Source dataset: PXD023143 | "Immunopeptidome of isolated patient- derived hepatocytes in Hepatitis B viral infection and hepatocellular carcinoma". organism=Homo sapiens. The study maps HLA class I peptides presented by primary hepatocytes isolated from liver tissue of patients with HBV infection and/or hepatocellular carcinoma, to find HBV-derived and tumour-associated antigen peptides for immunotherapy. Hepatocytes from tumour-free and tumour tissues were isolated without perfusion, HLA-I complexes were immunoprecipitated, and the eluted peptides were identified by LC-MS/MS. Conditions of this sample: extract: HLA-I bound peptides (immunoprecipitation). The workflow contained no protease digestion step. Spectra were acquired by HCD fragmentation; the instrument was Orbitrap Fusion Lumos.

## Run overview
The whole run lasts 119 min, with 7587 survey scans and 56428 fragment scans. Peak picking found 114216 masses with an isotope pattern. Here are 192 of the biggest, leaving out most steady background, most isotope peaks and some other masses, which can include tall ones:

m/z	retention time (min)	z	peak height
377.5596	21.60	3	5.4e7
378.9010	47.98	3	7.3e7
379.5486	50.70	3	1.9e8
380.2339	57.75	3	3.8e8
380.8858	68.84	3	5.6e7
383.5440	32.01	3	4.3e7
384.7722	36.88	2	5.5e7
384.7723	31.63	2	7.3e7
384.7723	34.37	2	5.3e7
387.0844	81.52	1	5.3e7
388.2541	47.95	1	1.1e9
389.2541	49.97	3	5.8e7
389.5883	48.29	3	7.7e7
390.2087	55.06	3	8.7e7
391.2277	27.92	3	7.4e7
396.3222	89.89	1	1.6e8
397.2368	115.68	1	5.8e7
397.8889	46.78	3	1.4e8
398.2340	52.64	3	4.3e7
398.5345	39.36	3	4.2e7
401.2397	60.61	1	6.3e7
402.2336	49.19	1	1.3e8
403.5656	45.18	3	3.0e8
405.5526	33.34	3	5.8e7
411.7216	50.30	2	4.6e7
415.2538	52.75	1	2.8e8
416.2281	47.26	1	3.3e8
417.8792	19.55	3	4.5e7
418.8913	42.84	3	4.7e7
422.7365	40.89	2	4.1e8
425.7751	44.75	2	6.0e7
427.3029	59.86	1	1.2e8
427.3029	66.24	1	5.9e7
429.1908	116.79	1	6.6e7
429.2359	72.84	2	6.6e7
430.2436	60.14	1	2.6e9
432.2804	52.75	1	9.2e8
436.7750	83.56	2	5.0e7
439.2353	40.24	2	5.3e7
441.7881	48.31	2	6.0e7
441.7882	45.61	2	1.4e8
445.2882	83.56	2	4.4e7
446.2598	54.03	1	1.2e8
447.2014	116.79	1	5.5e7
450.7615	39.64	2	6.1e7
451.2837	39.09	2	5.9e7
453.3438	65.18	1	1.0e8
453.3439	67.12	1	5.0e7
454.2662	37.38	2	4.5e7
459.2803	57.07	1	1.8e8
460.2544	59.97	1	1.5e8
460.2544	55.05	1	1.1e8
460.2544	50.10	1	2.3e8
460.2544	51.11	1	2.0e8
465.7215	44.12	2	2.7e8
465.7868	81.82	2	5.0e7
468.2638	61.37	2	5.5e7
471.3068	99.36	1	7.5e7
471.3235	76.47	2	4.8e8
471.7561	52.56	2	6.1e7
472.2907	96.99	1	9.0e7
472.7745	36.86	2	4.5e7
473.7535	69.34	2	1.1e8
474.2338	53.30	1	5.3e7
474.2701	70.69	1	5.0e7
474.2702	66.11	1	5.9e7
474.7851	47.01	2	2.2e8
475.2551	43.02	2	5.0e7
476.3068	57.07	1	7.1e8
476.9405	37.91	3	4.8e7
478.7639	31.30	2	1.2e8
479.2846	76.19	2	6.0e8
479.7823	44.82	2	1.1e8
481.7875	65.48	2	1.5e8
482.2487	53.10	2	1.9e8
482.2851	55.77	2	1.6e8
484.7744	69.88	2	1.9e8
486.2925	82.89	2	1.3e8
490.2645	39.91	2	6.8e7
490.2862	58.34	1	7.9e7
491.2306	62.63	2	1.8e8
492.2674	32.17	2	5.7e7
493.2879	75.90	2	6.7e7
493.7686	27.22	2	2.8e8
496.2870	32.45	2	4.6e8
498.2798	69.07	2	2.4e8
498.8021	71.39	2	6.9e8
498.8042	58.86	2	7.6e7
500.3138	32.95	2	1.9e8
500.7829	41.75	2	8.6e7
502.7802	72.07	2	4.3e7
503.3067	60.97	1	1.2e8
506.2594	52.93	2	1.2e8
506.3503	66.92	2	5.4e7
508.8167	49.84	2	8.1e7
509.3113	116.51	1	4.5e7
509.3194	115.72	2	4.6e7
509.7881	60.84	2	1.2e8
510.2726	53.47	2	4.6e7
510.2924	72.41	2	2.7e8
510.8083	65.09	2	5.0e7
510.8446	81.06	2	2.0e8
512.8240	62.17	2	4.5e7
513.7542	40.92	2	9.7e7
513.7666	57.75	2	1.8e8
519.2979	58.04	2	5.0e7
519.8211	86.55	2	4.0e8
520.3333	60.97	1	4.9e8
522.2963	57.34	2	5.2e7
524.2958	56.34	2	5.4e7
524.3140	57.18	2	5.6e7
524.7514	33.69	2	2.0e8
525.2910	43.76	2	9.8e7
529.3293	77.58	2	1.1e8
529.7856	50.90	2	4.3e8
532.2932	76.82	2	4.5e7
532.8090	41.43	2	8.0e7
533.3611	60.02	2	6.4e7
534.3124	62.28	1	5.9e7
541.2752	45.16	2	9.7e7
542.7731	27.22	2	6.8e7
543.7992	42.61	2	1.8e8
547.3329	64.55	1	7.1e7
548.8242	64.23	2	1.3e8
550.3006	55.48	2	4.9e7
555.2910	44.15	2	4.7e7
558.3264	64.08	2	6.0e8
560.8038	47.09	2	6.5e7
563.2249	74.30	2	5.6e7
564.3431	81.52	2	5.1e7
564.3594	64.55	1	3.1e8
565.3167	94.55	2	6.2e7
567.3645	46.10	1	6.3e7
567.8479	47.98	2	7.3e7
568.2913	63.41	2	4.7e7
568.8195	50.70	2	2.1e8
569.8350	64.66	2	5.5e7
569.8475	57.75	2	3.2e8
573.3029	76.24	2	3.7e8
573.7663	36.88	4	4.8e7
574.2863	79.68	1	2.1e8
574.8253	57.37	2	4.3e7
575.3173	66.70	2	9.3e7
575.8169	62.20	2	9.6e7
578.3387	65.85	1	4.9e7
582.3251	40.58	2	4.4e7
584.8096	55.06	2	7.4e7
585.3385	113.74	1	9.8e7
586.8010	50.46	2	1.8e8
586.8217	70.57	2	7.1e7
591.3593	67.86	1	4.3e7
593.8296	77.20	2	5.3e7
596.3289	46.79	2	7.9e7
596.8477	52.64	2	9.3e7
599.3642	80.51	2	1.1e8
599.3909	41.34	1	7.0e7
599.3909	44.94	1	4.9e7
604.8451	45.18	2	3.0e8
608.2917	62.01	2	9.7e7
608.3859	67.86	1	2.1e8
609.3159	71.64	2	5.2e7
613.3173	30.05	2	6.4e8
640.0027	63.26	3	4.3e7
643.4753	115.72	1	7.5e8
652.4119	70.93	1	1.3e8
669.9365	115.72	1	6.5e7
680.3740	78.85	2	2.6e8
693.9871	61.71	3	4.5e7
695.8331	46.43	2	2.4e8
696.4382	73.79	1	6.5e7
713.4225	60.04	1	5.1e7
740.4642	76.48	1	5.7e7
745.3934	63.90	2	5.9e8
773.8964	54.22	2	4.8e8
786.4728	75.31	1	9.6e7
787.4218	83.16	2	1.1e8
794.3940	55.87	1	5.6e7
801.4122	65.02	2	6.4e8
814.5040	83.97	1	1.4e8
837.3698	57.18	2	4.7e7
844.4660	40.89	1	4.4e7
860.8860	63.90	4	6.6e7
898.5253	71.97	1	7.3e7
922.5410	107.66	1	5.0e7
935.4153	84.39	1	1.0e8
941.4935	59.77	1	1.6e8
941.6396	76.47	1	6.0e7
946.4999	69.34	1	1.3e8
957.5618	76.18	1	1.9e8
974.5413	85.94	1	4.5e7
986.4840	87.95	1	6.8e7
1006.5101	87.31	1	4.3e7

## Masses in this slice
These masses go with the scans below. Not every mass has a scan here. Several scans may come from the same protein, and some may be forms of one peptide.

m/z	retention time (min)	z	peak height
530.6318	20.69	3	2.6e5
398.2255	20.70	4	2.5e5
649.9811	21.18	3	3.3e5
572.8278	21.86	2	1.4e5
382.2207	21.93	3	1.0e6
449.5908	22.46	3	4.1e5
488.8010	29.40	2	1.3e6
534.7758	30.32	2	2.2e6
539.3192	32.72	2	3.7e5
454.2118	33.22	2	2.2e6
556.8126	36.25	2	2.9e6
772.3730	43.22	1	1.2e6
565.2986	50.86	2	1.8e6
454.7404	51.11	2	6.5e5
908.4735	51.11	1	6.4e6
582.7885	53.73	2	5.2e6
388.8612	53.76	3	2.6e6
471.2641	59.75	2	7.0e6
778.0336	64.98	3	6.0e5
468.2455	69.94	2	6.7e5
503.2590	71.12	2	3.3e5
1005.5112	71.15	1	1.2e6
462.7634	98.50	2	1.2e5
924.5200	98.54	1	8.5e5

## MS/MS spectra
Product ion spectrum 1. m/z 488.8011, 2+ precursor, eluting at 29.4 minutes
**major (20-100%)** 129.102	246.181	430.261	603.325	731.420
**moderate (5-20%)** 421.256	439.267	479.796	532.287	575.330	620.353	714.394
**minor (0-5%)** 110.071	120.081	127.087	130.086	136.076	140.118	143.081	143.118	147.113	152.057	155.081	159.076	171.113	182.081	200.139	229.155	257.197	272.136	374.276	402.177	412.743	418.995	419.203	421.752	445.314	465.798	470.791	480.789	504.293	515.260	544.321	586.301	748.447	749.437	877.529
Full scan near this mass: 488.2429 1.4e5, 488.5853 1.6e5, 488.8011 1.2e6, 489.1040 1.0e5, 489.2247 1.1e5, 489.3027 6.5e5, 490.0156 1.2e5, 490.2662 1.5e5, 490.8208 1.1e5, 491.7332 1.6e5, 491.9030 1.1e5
Matched peaks: 147.113 [y1] | 246.181 [y2] | 374.276 [y3] | 445.314 [y4] | 532.287 [b5] | 603.325 [b6] | 731.420 [b7] | 129.102 [y1-H2O] | 130.086 [y1-NH3] | 229.155 [y2-NH3] | 515.260 [b5-NH3] | 586.301 [b6-NH3] | 714.394 [b7-NH3] | 504.293 [a5] | 575.330 [a6] | 479.796 [prec-H2O++] | 200.139 [int. AK] | 120.081 [Imm-F]
Best hit: QKGAFAKVK
Confidence in the match: 99%
Source protein: Sorting nexin-33 (SNX33, Q8WV41)

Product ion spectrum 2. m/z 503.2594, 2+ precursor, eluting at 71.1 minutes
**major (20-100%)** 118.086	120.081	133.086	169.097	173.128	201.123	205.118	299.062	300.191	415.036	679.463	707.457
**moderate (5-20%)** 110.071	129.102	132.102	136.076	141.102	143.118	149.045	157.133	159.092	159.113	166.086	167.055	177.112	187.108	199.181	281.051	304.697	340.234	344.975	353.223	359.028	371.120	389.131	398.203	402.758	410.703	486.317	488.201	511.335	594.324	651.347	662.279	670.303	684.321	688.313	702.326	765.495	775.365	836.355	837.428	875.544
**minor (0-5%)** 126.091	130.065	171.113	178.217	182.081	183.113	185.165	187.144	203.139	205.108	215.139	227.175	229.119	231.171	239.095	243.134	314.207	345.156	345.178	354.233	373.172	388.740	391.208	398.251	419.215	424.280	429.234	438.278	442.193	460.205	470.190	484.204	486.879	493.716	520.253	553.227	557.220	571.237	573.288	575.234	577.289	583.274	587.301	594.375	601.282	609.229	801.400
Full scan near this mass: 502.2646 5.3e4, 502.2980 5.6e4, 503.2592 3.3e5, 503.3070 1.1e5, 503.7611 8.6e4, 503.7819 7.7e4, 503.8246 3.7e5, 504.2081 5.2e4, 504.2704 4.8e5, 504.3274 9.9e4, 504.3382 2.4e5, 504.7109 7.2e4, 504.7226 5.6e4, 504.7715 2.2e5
Matched peaks: 118.086 [y1] | 205.118 [y2] | 419.215 [y4] | 577.289 [y6] | 201.123 [b2] | 314.207 [b3] | 429.234 [b4] | 587.301 [b6] | 702.326 [b7] | 801.400 [b8] | 187.108 [y2-H2O] | 183.113 [b2-H2O] | 684.321 [b7-H2O] | 173.128 [a2]
Best hit: SLLDGTDVSV
Confidence in the match: 99%
Source protein: Band 4.1-like protein 5 (EPB41L5, Q9HCM4)
Probably co-isolated: LQRLPVPAL/2 at m/z 503.82, with 132.102 [y1] | 203.139 [y2] | 300.191 [y3] | 398.251 [b3] | 511.335 [b4] | 707.457 [b6] | 765.495 [y7] | 875.544 [b8]

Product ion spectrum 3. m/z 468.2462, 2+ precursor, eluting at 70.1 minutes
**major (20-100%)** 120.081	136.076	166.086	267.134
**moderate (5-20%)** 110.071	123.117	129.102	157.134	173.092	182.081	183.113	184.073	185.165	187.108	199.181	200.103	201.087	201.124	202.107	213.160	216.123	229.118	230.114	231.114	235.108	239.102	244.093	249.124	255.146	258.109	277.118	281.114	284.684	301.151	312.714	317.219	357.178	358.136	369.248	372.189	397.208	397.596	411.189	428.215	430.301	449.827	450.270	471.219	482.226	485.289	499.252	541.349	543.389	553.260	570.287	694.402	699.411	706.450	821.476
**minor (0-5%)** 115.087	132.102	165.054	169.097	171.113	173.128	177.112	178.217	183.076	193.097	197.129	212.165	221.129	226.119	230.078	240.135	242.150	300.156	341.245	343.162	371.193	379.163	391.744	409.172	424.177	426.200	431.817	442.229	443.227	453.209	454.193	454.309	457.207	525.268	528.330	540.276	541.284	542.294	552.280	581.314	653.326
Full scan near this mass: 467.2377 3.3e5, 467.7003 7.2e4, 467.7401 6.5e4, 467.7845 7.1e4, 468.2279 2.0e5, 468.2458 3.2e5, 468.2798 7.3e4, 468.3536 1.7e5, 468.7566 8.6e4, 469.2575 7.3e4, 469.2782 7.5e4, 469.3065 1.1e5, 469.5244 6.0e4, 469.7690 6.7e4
Matched peaks: 166.086 [y1] | 267.134 [y2] | 200.103 [b2] | 428.215 [b4] | 499.252 [b5] | 570.287 [b6] | 249.124 [y2-H2O] | 183.076 [b2-NH3] | 411.189 [b4-NH3] | 482.226 [b5-NH3] | 552.280 [b6-H2O] | 553.260 [b6-NH3] | 542.294 [a6] | 242.150 [int. AAV] | 258.109 [int. DAA] | 300.156 [int. LDA] | 357.178 [int. QLD] | 371.193 [int. LDAA] | 120.081 [Imm-F]
Best hit: AQLDAAVTF
Confidence in the match: 99%
Source protein: Arylsulfatase A (ARSA, P15289)

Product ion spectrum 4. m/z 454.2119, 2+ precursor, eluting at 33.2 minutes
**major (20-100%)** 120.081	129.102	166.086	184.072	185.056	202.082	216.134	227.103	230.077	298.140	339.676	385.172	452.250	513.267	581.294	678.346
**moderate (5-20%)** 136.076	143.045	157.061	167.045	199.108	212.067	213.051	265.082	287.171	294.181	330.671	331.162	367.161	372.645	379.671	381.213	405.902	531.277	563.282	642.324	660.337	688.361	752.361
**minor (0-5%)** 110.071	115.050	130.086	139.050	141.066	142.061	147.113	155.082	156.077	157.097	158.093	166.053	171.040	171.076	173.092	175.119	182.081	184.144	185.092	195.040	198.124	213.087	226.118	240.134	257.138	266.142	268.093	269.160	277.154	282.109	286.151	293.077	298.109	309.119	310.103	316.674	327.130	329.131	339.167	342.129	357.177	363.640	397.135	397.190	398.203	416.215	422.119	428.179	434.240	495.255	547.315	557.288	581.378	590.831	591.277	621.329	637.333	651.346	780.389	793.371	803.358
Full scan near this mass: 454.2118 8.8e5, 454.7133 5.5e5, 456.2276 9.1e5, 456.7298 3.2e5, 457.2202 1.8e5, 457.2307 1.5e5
Matched peaks: 166.086 [y1] | 294.181 [y2] | 381.213 [y3] | 452.250 [y4] | 581.294 [y5] | 678.346 [y6] | 339.676 [y6++] | 793.371 [y7] | 397.190 [y7++] | 230.077 [b2] | 327.130 [b3] | 277.154 [y2-NH3] | 434.240 [y4-H2O] | 563.282 [y5-H2O] | 660.337 [y6-H2O] | 330.671 [y6-H2O++] | 331.162 [y6-NH3++] | 212.067 [b2-H2O] | 213.051 [b2-NH3] | 309.119 [b3-H2O] | 310.103 [b3-NH3] | 202.082 [a2] | 185.092 [int. DP-CO] | 198.124 [int. SK-H2O] | 199.108 [int. PE-CO] | 213.087 [int. DP] | 216.134 [int. SK] | 227.103 [int. PE] | 269.160 [int. ASK-H2O] | 287.171 [int. ASK] | 298.140 [int. PEA] | 342.129 [int. DPE] | 385.172 [int. PEAS] | 416.215 [int. EASK] | 513.267 [int. PEASK] | 120.081 [Imm-F]
Best hit: NDPEASKF
Confidence in the match: 99%
Source protein: Inorganic pyrophosphatase 2, mitochondrial (PPA2, Q9H2U2)

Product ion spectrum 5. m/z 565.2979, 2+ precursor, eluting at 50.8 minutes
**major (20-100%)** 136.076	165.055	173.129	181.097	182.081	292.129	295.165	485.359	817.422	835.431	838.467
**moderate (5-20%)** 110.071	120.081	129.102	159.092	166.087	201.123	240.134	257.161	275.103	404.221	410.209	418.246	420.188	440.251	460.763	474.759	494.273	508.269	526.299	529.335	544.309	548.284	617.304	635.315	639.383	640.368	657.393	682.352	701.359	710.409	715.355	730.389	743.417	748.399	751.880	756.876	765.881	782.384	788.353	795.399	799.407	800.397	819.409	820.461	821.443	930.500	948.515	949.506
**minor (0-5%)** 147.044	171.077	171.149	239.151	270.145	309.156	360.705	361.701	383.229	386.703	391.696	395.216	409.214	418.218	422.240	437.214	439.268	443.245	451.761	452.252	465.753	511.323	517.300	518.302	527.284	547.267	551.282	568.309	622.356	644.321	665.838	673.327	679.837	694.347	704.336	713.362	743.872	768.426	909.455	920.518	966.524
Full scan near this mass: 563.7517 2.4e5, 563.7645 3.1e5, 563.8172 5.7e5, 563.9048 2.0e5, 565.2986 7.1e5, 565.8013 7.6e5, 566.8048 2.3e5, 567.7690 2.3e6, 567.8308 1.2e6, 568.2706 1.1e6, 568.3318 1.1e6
Matched peaks: 182.081 [y1] | 295.165 [y2] | 710.409 [y6] | 838.467 [y7] | 966.524 [y8] | 292.129 [b2] | 420.188 [b3] | 548.284 [b4] | 635.315 [b5] | 748.399 [b6] | 835.431 [b7] | 418.218 [b7++] | 948.515 [b8] | 474.759 [b8++] | 820.461 [y7-H2O] | 821.443 [y7-NH3] | 949.506 [y8-NH3] | 275.103 [b2-NH3] | 617.304 [b5-H2O] | 309.156 [b5-H2O++] | 730.389 [b6-H2O] | 817.422 [b7-H2O] | 409.214 [b7-H2O++] | 930.500 [b8-H2O] | 465.753 [b8-H2O++] | 920.518 [a8] | 173.129 [int. SI-CO] | 201.123 [int. SI] | 257.161 [int. QK] | 136.076 [Imm-Y]
Best hit: YQQKSISLY
Confidence in the match: 99%
Source protein: Transmembrane protein 131 (TMEM131, Q92545)
Probably co-isolated: SRQVSDDLTERAATF/3 at m/z 565.95, with 166.087 [y1] | 673.327 [b6] | 694.347 [y6] | 788.353 [b7] | 795.399 [y7]

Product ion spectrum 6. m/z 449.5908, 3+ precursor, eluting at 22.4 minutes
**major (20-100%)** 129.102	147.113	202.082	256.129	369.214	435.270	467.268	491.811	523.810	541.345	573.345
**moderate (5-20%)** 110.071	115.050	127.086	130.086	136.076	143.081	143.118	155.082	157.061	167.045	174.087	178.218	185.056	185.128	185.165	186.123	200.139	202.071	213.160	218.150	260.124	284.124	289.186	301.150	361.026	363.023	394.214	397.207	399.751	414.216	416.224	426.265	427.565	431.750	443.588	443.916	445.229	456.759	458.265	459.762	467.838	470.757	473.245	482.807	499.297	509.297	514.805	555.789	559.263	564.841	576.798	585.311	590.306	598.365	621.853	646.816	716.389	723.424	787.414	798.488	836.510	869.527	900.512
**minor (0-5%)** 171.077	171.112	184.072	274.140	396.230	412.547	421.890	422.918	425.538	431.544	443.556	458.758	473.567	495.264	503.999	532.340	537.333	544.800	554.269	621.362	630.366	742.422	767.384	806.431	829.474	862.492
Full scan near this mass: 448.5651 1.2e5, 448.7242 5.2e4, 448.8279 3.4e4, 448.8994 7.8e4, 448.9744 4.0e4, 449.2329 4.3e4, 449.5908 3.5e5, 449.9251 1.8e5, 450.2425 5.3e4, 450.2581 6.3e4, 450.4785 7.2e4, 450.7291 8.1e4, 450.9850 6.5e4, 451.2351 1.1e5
Matched peaks: 147.113 [y1] | 218.150 [y2] | 289.186 [y3] | 396.230 [y7++] | 862.492 [y8] | 431.750 [y8++] | 467.268 [y9++] | 523.810 [y10++] | 573.345 [y11++] | 630.366 [y12++] | 202.082 [b2] | 301.150 [b3] | 129.102 [y1-H2O] | 130.086 [y1-NH3] | 200.139 [y2-H2O] | 399.751 [y8-CH4SO++] | 869.527 [y9-CH4SO] | 435.270 [y9-CH4SO++] | 458.758 [y9-NH3++] | 491.811 [y10-CH4SO++] | 541.345 [y11-CH4SO++] | 598.365 [y12-CH4SO++] | 621.853 [y12-NH3++] | 184.072 [b2-H2O] | 185.056 [b2-NH3] | 284.124 [b3-NH3] | 397.207 [b4-NH3] | 174.087 [a2] | 443.588 [prec-H2O+++] | 443.916 [prec-NH3+++]
Best hit: SNVLAAM[Oxidation]RKAAAK
Confidence in the match: 99%
Source protein: Large ribosomal subunit protein eL36 (RPL36, Q9Y3U8)

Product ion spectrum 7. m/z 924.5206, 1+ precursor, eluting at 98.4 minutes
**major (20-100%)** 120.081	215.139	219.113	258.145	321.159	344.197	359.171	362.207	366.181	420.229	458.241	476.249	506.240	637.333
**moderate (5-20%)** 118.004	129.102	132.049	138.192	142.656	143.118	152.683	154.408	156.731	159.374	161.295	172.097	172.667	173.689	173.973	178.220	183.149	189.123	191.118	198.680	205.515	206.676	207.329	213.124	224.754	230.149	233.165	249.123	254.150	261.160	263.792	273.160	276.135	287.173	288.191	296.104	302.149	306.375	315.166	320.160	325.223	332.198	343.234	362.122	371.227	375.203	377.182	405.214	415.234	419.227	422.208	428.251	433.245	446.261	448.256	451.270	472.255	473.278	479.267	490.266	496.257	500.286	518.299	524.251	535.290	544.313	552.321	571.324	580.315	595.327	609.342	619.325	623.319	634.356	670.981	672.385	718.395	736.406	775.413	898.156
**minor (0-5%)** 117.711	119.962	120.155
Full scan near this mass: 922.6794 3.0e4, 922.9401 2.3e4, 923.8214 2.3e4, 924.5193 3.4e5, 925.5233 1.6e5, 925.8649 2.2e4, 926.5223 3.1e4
Matched peaks: 189.123 [y2] | 288.191 [y3] | 446.261 [y5] | 219.113 [b2] | 366.181 [b3] | 479.267 [b4] | 580.315 [b5] | 637.333 [b6] | 736.406 [b7] | 428.251 [y5-H2O] | 619.325 [b6-H2O] | 718.395 [b7-H2O] | 775.413 [b8-H2O] | 191.118 [a2] | 451.270 [a4] | 552.321 [a5] | 609.342 [a6] | 258.145 [int. TGV] | 315.166 [int. TGVG] | 332.198 [int. AFL] | 344.197 [int. FLT-H2O] | 362.207 [int. FLT] | 371.227 [int. LTGV] | 419.227 [int. FLTG] | 433.245 [int. AFLT] | 120.081 [Imm-F]
Best hit: FAFLTGVGL
Confidence in the match: 99%
Source protein: Bax inhibitor 1 (TMBIM6, P55061)

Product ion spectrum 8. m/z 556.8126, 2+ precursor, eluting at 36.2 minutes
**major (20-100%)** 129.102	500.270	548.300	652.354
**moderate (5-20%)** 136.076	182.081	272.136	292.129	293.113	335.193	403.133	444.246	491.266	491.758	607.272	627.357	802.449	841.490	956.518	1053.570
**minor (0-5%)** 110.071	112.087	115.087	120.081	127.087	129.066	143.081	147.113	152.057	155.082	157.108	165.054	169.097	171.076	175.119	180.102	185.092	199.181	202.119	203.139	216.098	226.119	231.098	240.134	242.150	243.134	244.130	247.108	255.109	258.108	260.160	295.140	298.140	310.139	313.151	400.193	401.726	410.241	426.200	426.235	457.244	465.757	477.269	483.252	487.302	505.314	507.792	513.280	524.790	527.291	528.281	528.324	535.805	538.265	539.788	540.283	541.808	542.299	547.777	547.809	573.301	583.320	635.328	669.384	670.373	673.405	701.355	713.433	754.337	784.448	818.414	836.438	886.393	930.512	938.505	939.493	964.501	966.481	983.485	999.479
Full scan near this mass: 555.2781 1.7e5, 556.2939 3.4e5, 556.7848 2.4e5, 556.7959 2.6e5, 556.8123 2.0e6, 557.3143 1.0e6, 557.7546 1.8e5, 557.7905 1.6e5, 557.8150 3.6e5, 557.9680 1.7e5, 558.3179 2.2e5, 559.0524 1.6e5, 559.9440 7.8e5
Matched peaks: 260.160 [y2] | 444.246 [y4] | 713.433 [y6] | 841.490 [y7] | 956.518 [y8] | 272.136 [b2] | 400.193 [b3] | 513.280 [b4] | 669.384 [b5] | 335.193 [b5++] | 491.266 [b8++] | 242.150 [y2-H2O] | 243.134 [y2-NH3] | 426.235 [y4-H2O] | 583.320 [y5-NH3] | 938.505 [y8-H2O] | 939.493 [y8-NH3] | 255.109 [b2-NH3] | 652.354 [b5-NH3] | 836.438 [b7-NH3] | 964.501 [b8-NH3] | 547.809 [prec-H2O++] | 548.300 [prec-NH3++] | 295.140 [int. PSQ-H2O] | 313.151 [int. PSQ] | 112.087 [Imm-R-NH3]
Best hit: RDQLRPSQL
Confidence in the match: 99%
Source protein: Dysferlin (DYSF, O75923)
Probably co-isolated: KTKFPAEQY/2 at m/z 556.29, with 182.081 [y1] | 310.139 [y2] | 505.314 [b4] | 607.272 [y5] | 673.405 [b6] | 754.337 [y6] | 802.449 [b7] | 930.512 [b8] | 983.485 [y8]

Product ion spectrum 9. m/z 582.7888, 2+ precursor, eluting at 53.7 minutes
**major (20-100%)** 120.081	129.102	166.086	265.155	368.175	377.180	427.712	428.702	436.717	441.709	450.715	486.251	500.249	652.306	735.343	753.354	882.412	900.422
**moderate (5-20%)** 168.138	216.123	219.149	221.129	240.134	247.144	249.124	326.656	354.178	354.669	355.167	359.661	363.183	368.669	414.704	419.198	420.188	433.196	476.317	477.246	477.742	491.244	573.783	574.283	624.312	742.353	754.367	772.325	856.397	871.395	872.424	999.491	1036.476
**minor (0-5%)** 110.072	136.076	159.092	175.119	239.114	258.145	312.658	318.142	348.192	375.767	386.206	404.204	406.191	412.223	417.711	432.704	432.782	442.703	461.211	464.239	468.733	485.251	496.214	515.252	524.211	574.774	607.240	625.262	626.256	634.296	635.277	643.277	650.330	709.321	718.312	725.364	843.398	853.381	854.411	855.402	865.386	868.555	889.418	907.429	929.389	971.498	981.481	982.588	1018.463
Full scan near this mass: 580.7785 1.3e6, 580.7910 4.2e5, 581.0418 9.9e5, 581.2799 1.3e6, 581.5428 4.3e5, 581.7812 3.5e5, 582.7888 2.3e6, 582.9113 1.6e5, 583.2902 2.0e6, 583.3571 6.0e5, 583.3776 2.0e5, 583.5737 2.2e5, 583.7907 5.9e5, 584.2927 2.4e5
Matched peaks: 166.086 [y1] | 265.155 [y2] | 412.223 [y3] | 650.330 [y5] | 907.429 [y7] | 1036.476 [y8] | 258.145 [b2] | 386.206 [b3] | 652.306 [b5] | 326.656 [b5++] | 753.354 [b6] | 377.180 [b6++] | 900.422 [b7] | 450.715 [b7++] | 999.491 [b8] | 500.249 [b8++] | 247.144 [y2-H2O] | 889.418 [y7-H2O] | 1018.463 [y8-H2O] | 240.134 [b2-H2O] | 249.124 [b4-H2O++] | 634.296 [b5-H2O] | 635.277 [b5-NH3] | 318.142 [b5-NH3++] | 735.343 [b6-H2O] | 368.175 [b6-H2O++] | 368.669 [b6-NH3++] | 882.412 [b7-H2O] | 441.709 [b7-H2O++] | 981.481 [b8-H2O] | 491.244 [b8-H2O++] | 624.312 [a5] | 725.364 [a6] | 872.424 [a7] | 971.498 [a8] | 573.783 [prec-H2O++] | 239.114 [int. HT] | 348.192 [int. TFV] | 485.251 [int. HTFV] | 496.214 [int. QEHT] | 524.211 [int. EQEH] | 110.072 [Imm-H] | 120.081 [Imm-F] | 574.283 [prec-H2O++ 13C]
Best hit: KEQEHTFVF
Confidence in the match: 99%
Source protein: Band 4.1-like protein 5 (EPB41L5, Q9HCM4)

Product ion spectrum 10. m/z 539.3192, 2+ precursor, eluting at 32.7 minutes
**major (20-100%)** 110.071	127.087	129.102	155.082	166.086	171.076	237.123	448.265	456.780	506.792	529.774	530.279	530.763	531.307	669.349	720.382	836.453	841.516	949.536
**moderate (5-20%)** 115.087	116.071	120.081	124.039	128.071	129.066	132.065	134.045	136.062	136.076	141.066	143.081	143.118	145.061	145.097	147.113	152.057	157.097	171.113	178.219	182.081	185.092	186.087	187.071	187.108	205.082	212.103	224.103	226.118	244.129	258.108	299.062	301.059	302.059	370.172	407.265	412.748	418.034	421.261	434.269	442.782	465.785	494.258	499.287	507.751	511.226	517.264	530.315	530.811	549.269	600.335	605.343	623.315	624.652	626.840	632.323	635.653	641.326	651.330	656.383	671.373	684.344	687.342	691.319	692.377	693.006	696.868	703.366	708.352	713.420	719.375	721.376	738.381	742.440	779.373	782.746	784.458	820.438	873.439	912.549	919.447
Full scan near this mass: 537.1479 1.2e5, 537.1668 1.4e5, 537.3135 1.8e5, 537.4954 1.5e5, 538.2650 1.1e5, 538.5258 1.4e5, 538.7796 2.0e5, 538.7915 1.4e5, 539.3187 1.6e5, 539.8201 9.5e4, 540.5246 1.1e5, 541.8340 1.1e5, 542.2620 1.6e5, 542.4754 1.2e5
Matched peaks: 166.086 [y1] | 237.123 [y2] | 708.352 [y6] | 836.453 [y7] | 949.536 [y8] | 742.440 [b6] | 841.516 [b7] | 421.261 [b7++] | 912.549 [b8] | 456.780 [b8++] | 412.748 [b7-NH3++] | 448.265 [b8-NH3++] | 530.315 [prec-H2O++] | 530.811 [prec-NH3++] | 120.081 [Imm-F] | 531.307 [prec-NH3++ 13C]
Best hit: KLKDKEVAF
Confidence in the match: 99%
Source protein: Liver carboxylesterase 1 (CES1, P23141)

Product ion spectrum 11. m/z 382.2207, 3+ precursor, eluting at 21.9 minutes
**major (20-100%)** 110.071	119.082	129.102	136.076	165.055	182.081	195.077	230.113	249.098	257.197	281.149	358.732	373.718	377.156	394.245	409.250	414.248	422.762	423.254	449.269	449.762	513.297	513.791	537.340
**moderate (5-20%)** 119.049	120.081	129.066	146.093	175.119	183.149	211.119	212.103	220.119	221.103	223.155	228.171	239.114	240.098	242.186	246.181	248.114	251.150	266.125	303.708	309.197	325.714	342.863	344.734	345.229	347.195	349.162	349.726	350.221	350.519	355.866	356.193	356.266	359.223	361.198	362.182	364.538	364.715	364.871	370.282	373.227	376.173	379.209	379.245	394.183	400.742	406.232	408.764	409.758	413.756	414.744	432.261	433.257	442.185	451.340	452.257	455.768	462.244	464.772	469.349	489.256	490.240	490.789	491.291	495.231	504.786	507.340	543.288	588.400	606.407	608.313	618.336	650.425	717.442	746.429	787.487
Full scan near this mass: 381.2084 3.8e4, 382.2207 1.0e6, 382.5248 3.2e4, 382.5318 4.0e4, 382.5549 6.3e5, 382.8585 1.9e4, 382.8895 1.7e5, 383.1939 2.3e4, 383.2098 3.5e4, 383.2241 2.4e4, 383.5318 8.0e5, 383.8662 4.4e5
Matched peaks: 182.081 [y1] | 281.149 [y2] | 537.340 [y4] | 650.425 [y5] | 325.714 [y5++] | 787.487 [y6] | 394.245 [y6++] | 230.113 [b2] | 495.231 [b4] | 608.313 [b5] | 449.762 [y7-NH3++] | 513.791 [y8-NH3++] | 212.103 [b2-H2O] | 239.114 [b4-H2O++] | 356.266 [int. KKV] | 370.282 [int. LKK] | 379.209 [int. QHL] | 379.245 [int. HLK] | 394.183 [int. QQH] | 469.349 [int. LKKV] | 507.340 [int. HLKK] | 110.071 [Imm-H] | 136.076 [Imm-Y]
Best hit: TQQHLKKVY
Confidence in the match: 99%
Source protein: Bax inhibitor 1 (TMBIM6, P55061)

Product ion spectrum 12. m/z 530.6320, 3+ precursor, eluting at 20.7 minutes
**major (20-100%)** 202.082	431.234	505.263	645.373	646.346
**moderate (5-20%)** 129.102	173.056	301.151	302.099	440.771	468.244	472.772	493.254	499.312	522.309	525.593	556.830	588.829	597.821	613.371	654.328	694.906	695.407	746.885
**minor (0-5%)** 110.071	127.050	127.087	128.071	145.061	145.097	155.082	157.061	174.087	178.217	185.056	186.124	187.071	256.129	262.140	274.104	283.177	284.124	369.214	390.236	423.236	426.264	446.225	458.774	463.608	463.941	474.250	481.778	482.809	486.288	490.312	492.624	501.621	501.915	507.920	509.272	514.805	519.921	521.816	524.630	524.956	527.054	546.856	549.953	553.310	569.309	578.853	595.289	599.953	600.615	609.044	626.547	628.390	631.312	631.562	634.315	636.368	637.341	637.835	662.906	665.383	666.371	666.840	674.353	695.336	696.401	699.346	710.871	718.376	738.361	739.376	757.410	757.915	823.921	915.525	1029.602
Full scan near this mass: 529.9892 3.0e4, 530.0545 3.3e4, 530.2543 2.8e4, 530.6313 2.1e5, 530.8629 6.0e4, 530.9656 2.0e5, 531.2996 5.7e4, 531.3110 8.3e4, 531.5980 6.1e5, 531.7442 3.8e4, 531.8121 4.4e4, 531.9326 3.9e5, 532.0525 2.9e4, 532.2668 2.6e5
Relative to scan 6, this peptide measures about 243.12 Da heavier. The peaks in common include scan 6's b2 and b3. Shifted by that mass, divided by the ion's charge: that scan's y1 to 390.236 (y3 here), y8++ to 553.310 (y10++ here), y9++ to 588.829 (y11++ here), y10++ to 645.373 (y12++ here), y11++ to 694.906 (y13++ here).
Matched peaks: 262.140 [y2] | 390.236 [y3] | 553.310 [y10++] | 588.829 [y11++] | 645.373 [y12++] | 694.906 [y13++] | 463.608 [y13+++] | 501.621 [y14+++] | 202.082 [b2] | 301.151 [b3] | 556.830 [y11-CH4SO++] | 613.371 [y12-CH4SO++] | 636.368 [y12-H2O++] | 662.906 [y13-CH4SO++] | 185.056 [b2-NH3] | 284.124 [b3-NH3] | 468.244 [b5-NH3] | 174.087 [a2] | 524.630 [prec-H2O+++] | 524.956 [prec-NH3+++] | 463.941 [y13+++ 13C] | 695.407 [y13++ 13C]
Best hit: SNVLAAM[Oxidation]RKAAAKKD
Confidence in the match: 90%
Source protein: Large ribosomal subunit protein eL36 (RPL36, Q9Y3U8)

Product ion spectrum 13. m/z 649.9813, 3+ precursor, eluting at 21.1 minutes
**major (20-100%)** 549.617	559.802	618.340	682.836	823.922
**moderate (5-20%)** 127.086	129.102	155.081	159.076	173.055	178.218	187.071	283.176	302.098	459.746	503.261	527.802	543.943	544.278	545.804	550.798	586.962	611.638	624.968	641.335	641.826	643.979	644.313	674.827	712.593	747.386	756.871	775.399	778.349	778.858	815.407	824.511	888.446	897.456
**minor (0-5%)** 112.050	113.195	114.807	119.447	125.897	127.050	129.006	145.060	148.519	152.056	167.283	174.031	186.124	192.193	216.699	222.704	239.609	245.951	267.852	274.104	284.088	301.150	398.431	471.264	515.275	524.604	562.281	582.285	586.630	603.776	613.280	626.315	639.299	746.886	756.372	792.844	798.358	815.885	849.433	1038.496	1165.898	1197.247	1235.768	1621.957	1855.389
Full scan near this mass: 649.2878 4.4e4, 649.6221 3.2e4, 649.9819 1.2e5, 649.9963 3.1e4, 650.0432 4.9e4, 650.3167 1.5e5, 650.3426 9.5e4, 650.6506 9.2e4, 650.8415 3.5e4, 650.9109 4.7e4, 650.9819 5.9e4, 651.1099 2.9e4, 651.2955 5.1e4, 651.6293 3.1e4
Matched peaks: no ion series assigned
Best hit: no confident match

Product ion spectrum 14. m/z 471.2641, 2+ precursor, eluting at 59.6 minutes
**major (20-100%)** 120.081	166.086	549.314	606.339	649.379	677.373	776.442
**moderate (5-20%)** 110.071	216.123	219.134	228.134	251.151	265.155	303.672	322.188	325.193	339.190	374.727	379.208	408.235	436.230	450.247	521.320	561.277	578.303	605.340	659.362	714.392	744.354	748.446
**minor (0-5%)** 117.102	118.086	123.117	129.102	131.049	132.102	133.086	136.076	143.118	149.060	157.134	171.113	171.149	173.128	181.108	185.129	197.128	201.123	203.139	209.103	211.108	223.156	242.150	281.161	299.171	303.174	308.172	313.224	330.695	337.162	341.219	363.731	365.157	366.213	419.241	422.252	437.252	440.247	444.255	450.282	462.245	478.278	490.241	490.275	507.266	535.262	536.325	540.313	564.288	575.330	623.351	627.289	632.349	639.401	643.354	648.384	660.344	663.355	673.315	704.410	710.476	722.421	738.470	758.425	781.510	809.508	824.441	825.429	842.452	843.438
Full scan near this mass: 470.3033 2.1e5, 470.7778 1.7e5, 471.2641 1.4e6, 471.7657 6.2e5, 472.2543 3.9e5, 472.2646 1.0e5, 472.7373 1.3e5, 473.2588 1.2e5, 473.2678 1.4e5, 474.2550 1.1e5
Matched peaks: 166.086 [y1] | 265.155 [y2] | 643.354 [y6] | 714.392 [y7] | 842.452 [y8] | 228.134 [b2] | 299.171 [b3] | 436.230 [b4] | 549.314 [b5] | 606.339 [b6] | 303.672 [b6++] | 677.373 [b7] | 339.190 [b7++] | 776.442 [b8] | 825.429 [y8-NH3] | 211.108 [b2-NH3] | 281.161 [b3-H2O] | 659.362 [b7-H2O] | 660.344 [b7-NH3] | 758.425 [b8-H2O] | 408.235 [a4] | 521.320 [a5] | 649.379 [a7] | 748.446 [a8] | 143.118 [int. LG-CO] | 171.113 [int. LG] | 181.108 [int. AH-CO] | 209.103 [int. AH] | 223.156 [int. HL-CO] | 242.150 [int. LGA] | 251.151 [int. HL] | 308.172 [int. HLG] | 322.188 [int. AHL] | 337.162 [int. QAH] | 341.219 [int. LGAV] | 379.208 [int. AHLG] | 450.247 [int. QAHL] | 110.071 [Imm-H] | 120.081 [Imm-F]
Best hit: VQAHLGAVF
Confidence in the match: 99%
Source protein: Xaa-Pro dipeptidase (PEPD, P12955)

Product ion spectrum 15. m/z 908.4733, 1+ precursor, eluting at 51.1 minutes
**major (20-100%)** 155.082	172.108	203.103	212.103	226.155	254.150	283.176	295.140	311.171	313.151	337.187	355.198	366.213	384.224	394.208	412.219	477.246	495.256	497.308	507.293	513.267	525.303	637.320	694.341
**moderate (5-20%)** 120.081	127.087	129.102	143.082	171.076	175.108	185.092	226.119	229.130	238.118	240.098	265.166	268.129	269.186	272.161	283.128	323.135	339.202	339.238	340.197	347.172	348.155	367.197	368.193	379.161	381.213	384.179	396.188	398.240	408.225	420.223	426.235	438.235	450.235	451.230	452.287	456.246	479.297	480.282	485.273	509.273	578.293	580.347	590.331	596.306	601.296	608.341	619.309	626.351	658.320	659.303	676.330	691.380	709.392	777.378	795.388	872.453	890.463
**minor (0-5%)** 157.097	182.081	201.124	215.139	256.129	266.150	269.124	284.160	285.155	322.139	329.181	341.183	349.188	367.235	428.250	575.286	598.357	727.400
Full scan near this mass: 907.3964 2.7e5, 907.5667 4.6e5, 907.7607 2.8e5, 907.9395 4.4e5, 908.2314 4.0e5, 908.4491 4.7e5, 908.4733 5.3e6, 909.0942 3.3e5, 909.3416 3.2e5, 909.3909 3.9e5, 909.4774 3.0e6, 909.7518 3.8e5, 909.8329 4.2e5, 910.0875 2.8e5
Matched peaks: 182.081 [y1] | 283.128 [y2] | 384.179 [y3] | 637.320 [y6] | 694.341 [y7] | 795.388 [y8] | 215.139 [b2] | 272.161 [b3] | 426.235 [b5] | 525.303 [b6] | 626.351 [b7] | 727.400 [b8] | 619.309 [y6-H2O] | 676.330 [y7-H2O] | 777.378 [y8-H2O] | 408.225 [b5-H2O] | 507.293 [b6-H2O] | 608.341 [b7-H2O] | 709.392 [b8-H2O] | 398.240 [a5] | 497.308 [a6] | 598.357 [a7] | 890.463 [prec-H2O]
Best hit: ITGPGVTTY
Confidence in the match: 99%
Source protein: Mannan-binding lectin serine protease 2 (MASP2, O00187)

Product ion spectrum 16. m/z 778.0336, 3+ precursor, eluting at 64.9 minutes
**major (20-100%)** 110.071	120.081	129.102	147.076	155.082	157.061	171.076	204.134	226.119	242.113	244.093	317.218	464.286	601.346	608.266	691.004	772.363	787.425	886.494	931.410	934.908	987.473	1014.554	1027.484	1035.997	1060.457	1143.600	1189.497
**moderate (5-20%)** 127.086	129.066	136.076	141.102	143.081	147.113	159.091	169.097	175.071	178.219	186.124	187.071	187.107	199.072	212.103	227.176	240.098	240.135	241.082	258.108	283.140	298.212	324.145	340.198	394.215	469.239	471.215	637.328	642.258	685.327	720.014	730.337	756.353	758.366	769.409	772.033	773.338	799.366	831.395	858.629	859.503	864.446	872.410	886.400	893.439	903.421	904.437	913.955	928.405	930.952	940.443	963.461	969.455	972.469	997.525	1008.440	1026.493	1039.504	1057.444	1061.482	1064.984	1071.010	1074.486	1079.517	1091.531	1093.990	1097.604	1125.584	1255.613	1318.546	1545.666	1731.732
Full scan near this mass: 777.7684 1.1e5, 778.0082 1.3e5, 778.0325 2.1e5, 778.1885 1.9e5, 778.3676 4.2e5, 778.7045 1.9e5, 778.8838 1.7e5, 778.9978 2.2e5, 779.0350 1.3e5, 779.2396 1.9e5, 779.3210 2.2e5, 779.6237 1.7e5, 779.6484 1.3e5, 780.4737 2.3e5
Matched peaks: 147.113 [y1] | 204.134 [y2] | 317.218 [y3] | 464.286 [y4] | 601.346 [y5] | 787.425 [y6] | 394.215 [y6++] | 886.494 [y7] | 1014.554 [y8] | 1143.600 [y9] | 758.366 [y12++] | 987.473 [y16++] | 1035.997 [y17++] | 691.004 [y17+++] | 1079.517 [y18++] | 720.014 [y18+++] | 175.071 [b2] | 730.337 [b7] | 931.410 [b9] | 1060.457 [b10] | 1189.497 [b11] | 1318.546 [b12] | 1545.666 [b14] | 773.338 [b14++] | 1731.732 [b15] | 934.908 [b16++] | 1008.440 [b17++] | 1064.984 [b18++] | 129.102 [y1-H2O] | 186.124 [y2-H2O] | 187.107 [y2-NH3] | 997.525 [y8-NH3] | 1125.584 [y9-H2O] | 1255.613 [y10-NH3] | 1027.484 [y17-NH3++] | 1071.010 [y18-NH3++] | 157.061 [b2-H2O] | 244.093 [b3-H2O] | 799.366 [b8-H2O] | 147.076 [a2] | 903.421 [a9] | 772.033 [prec-H2O+++] | 772.363 [prec-NH3+++] | 212.103 [int. PN] | 240.098 [int. EQ-H2O] | 258.108 [int. EQ] | 324.145 [int. WH] | 340.198 [int. PNK] | 469.239 [int. PNKE] | 471.215 [int. WHF] | 110.071 [Imm-H] | 120.081 [Imm-F] | 159.091 [Imm-W]
Best hit: SSSPNKESNEEEQVWHFLGK
Confidence in the match: 99%
Source protein: Inorganic pyrophosphatase 2, mitochondrial (PPA2, Q9H2U2)

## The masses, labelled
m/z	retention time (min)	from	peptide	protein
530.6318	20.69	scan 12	SNVLAAM[Oxidation]RKAAAKKD	RPL36
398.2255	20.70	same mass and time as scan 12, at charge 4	SNVLAAM[Oxidation]RKAAAKKD	RPL36
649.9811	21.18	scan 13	unknown	-
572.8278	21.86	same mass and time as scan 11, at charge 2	TQQHLKKVY	TMBIM6
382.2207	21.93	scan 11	TQQHLKKVY	TMBIM6
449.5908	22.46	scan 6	SNVLAAM[Oxidation]RKAAAK	RPL36
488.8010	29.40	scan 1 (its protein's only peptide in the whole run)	QKGAFAKVK	SNX33 (rests on one peptide)
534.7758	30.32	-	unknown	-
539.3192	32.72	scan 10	KLKDKEVAF	CES1
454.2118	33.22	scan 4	NDPEASKF	PPA2
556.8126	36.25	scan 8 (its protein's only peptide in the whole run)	RDQLRPSQL	DYSF (rests on one peptide)
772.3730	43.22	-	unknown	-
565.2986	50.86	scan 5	YQQKSISLY	TMEM131
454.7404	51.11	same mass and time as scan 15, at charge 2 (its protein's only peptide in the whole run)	ITGPGVTTY	MASP2 (rests on one peptide)
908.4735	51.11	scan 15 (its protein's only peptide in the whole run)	ITGPGVTTY	MASP2 (rests on one peptide)
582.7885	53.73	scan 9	KEQEHTFVF	EPB41L5
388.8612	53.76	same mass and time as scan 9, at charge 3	KEQEHTFVF	EPB41L5
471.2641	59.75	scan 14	VQAHLGAVF	PEPD
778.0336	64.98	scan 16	SSSPNKESNEEEQVWHFLGK	PPA2
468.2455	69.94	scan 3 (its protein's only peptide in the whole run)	AQLDAAVTF	ARSA (rests on one peptide)
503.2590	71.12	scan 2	SLLDGTDVSV	EPB41L5
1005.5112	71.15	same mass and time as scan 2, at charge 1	SLLDGTDVSV	EPB41L5
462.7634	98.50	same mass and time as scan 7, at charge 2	FAFLTGVGL	TMBIM6
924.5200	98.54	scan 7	FAFLTGVGL	TMBIM6

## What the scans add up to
- Scans 2 and 9: 2 peptides of Band 4.1-like protein 5 (EPB41L5, Q9HCM4). These scans cover residues 48-57 and 293-301 of its 733 residues.
- Scans 4 and 16: 2 peptides of Inorganic pyrophosphatase 2, mitochondrial (PPA2, Q9H2U2). These scans cover residues 210-217 and 315-334 of its 334 residues.
- Scans 6 and 12: 2 peptides of Large ribosomal subunit protein eL36 (RPL36, Q9Y3U8). These scans cover residues 91-105 of its 105 residues.
- Scans 7 and 11: 2 peptides of Bax inhibitor 1 (TMBIM6, P55061). These scans cover residues 23-31 and 91-99 of its 237 residues.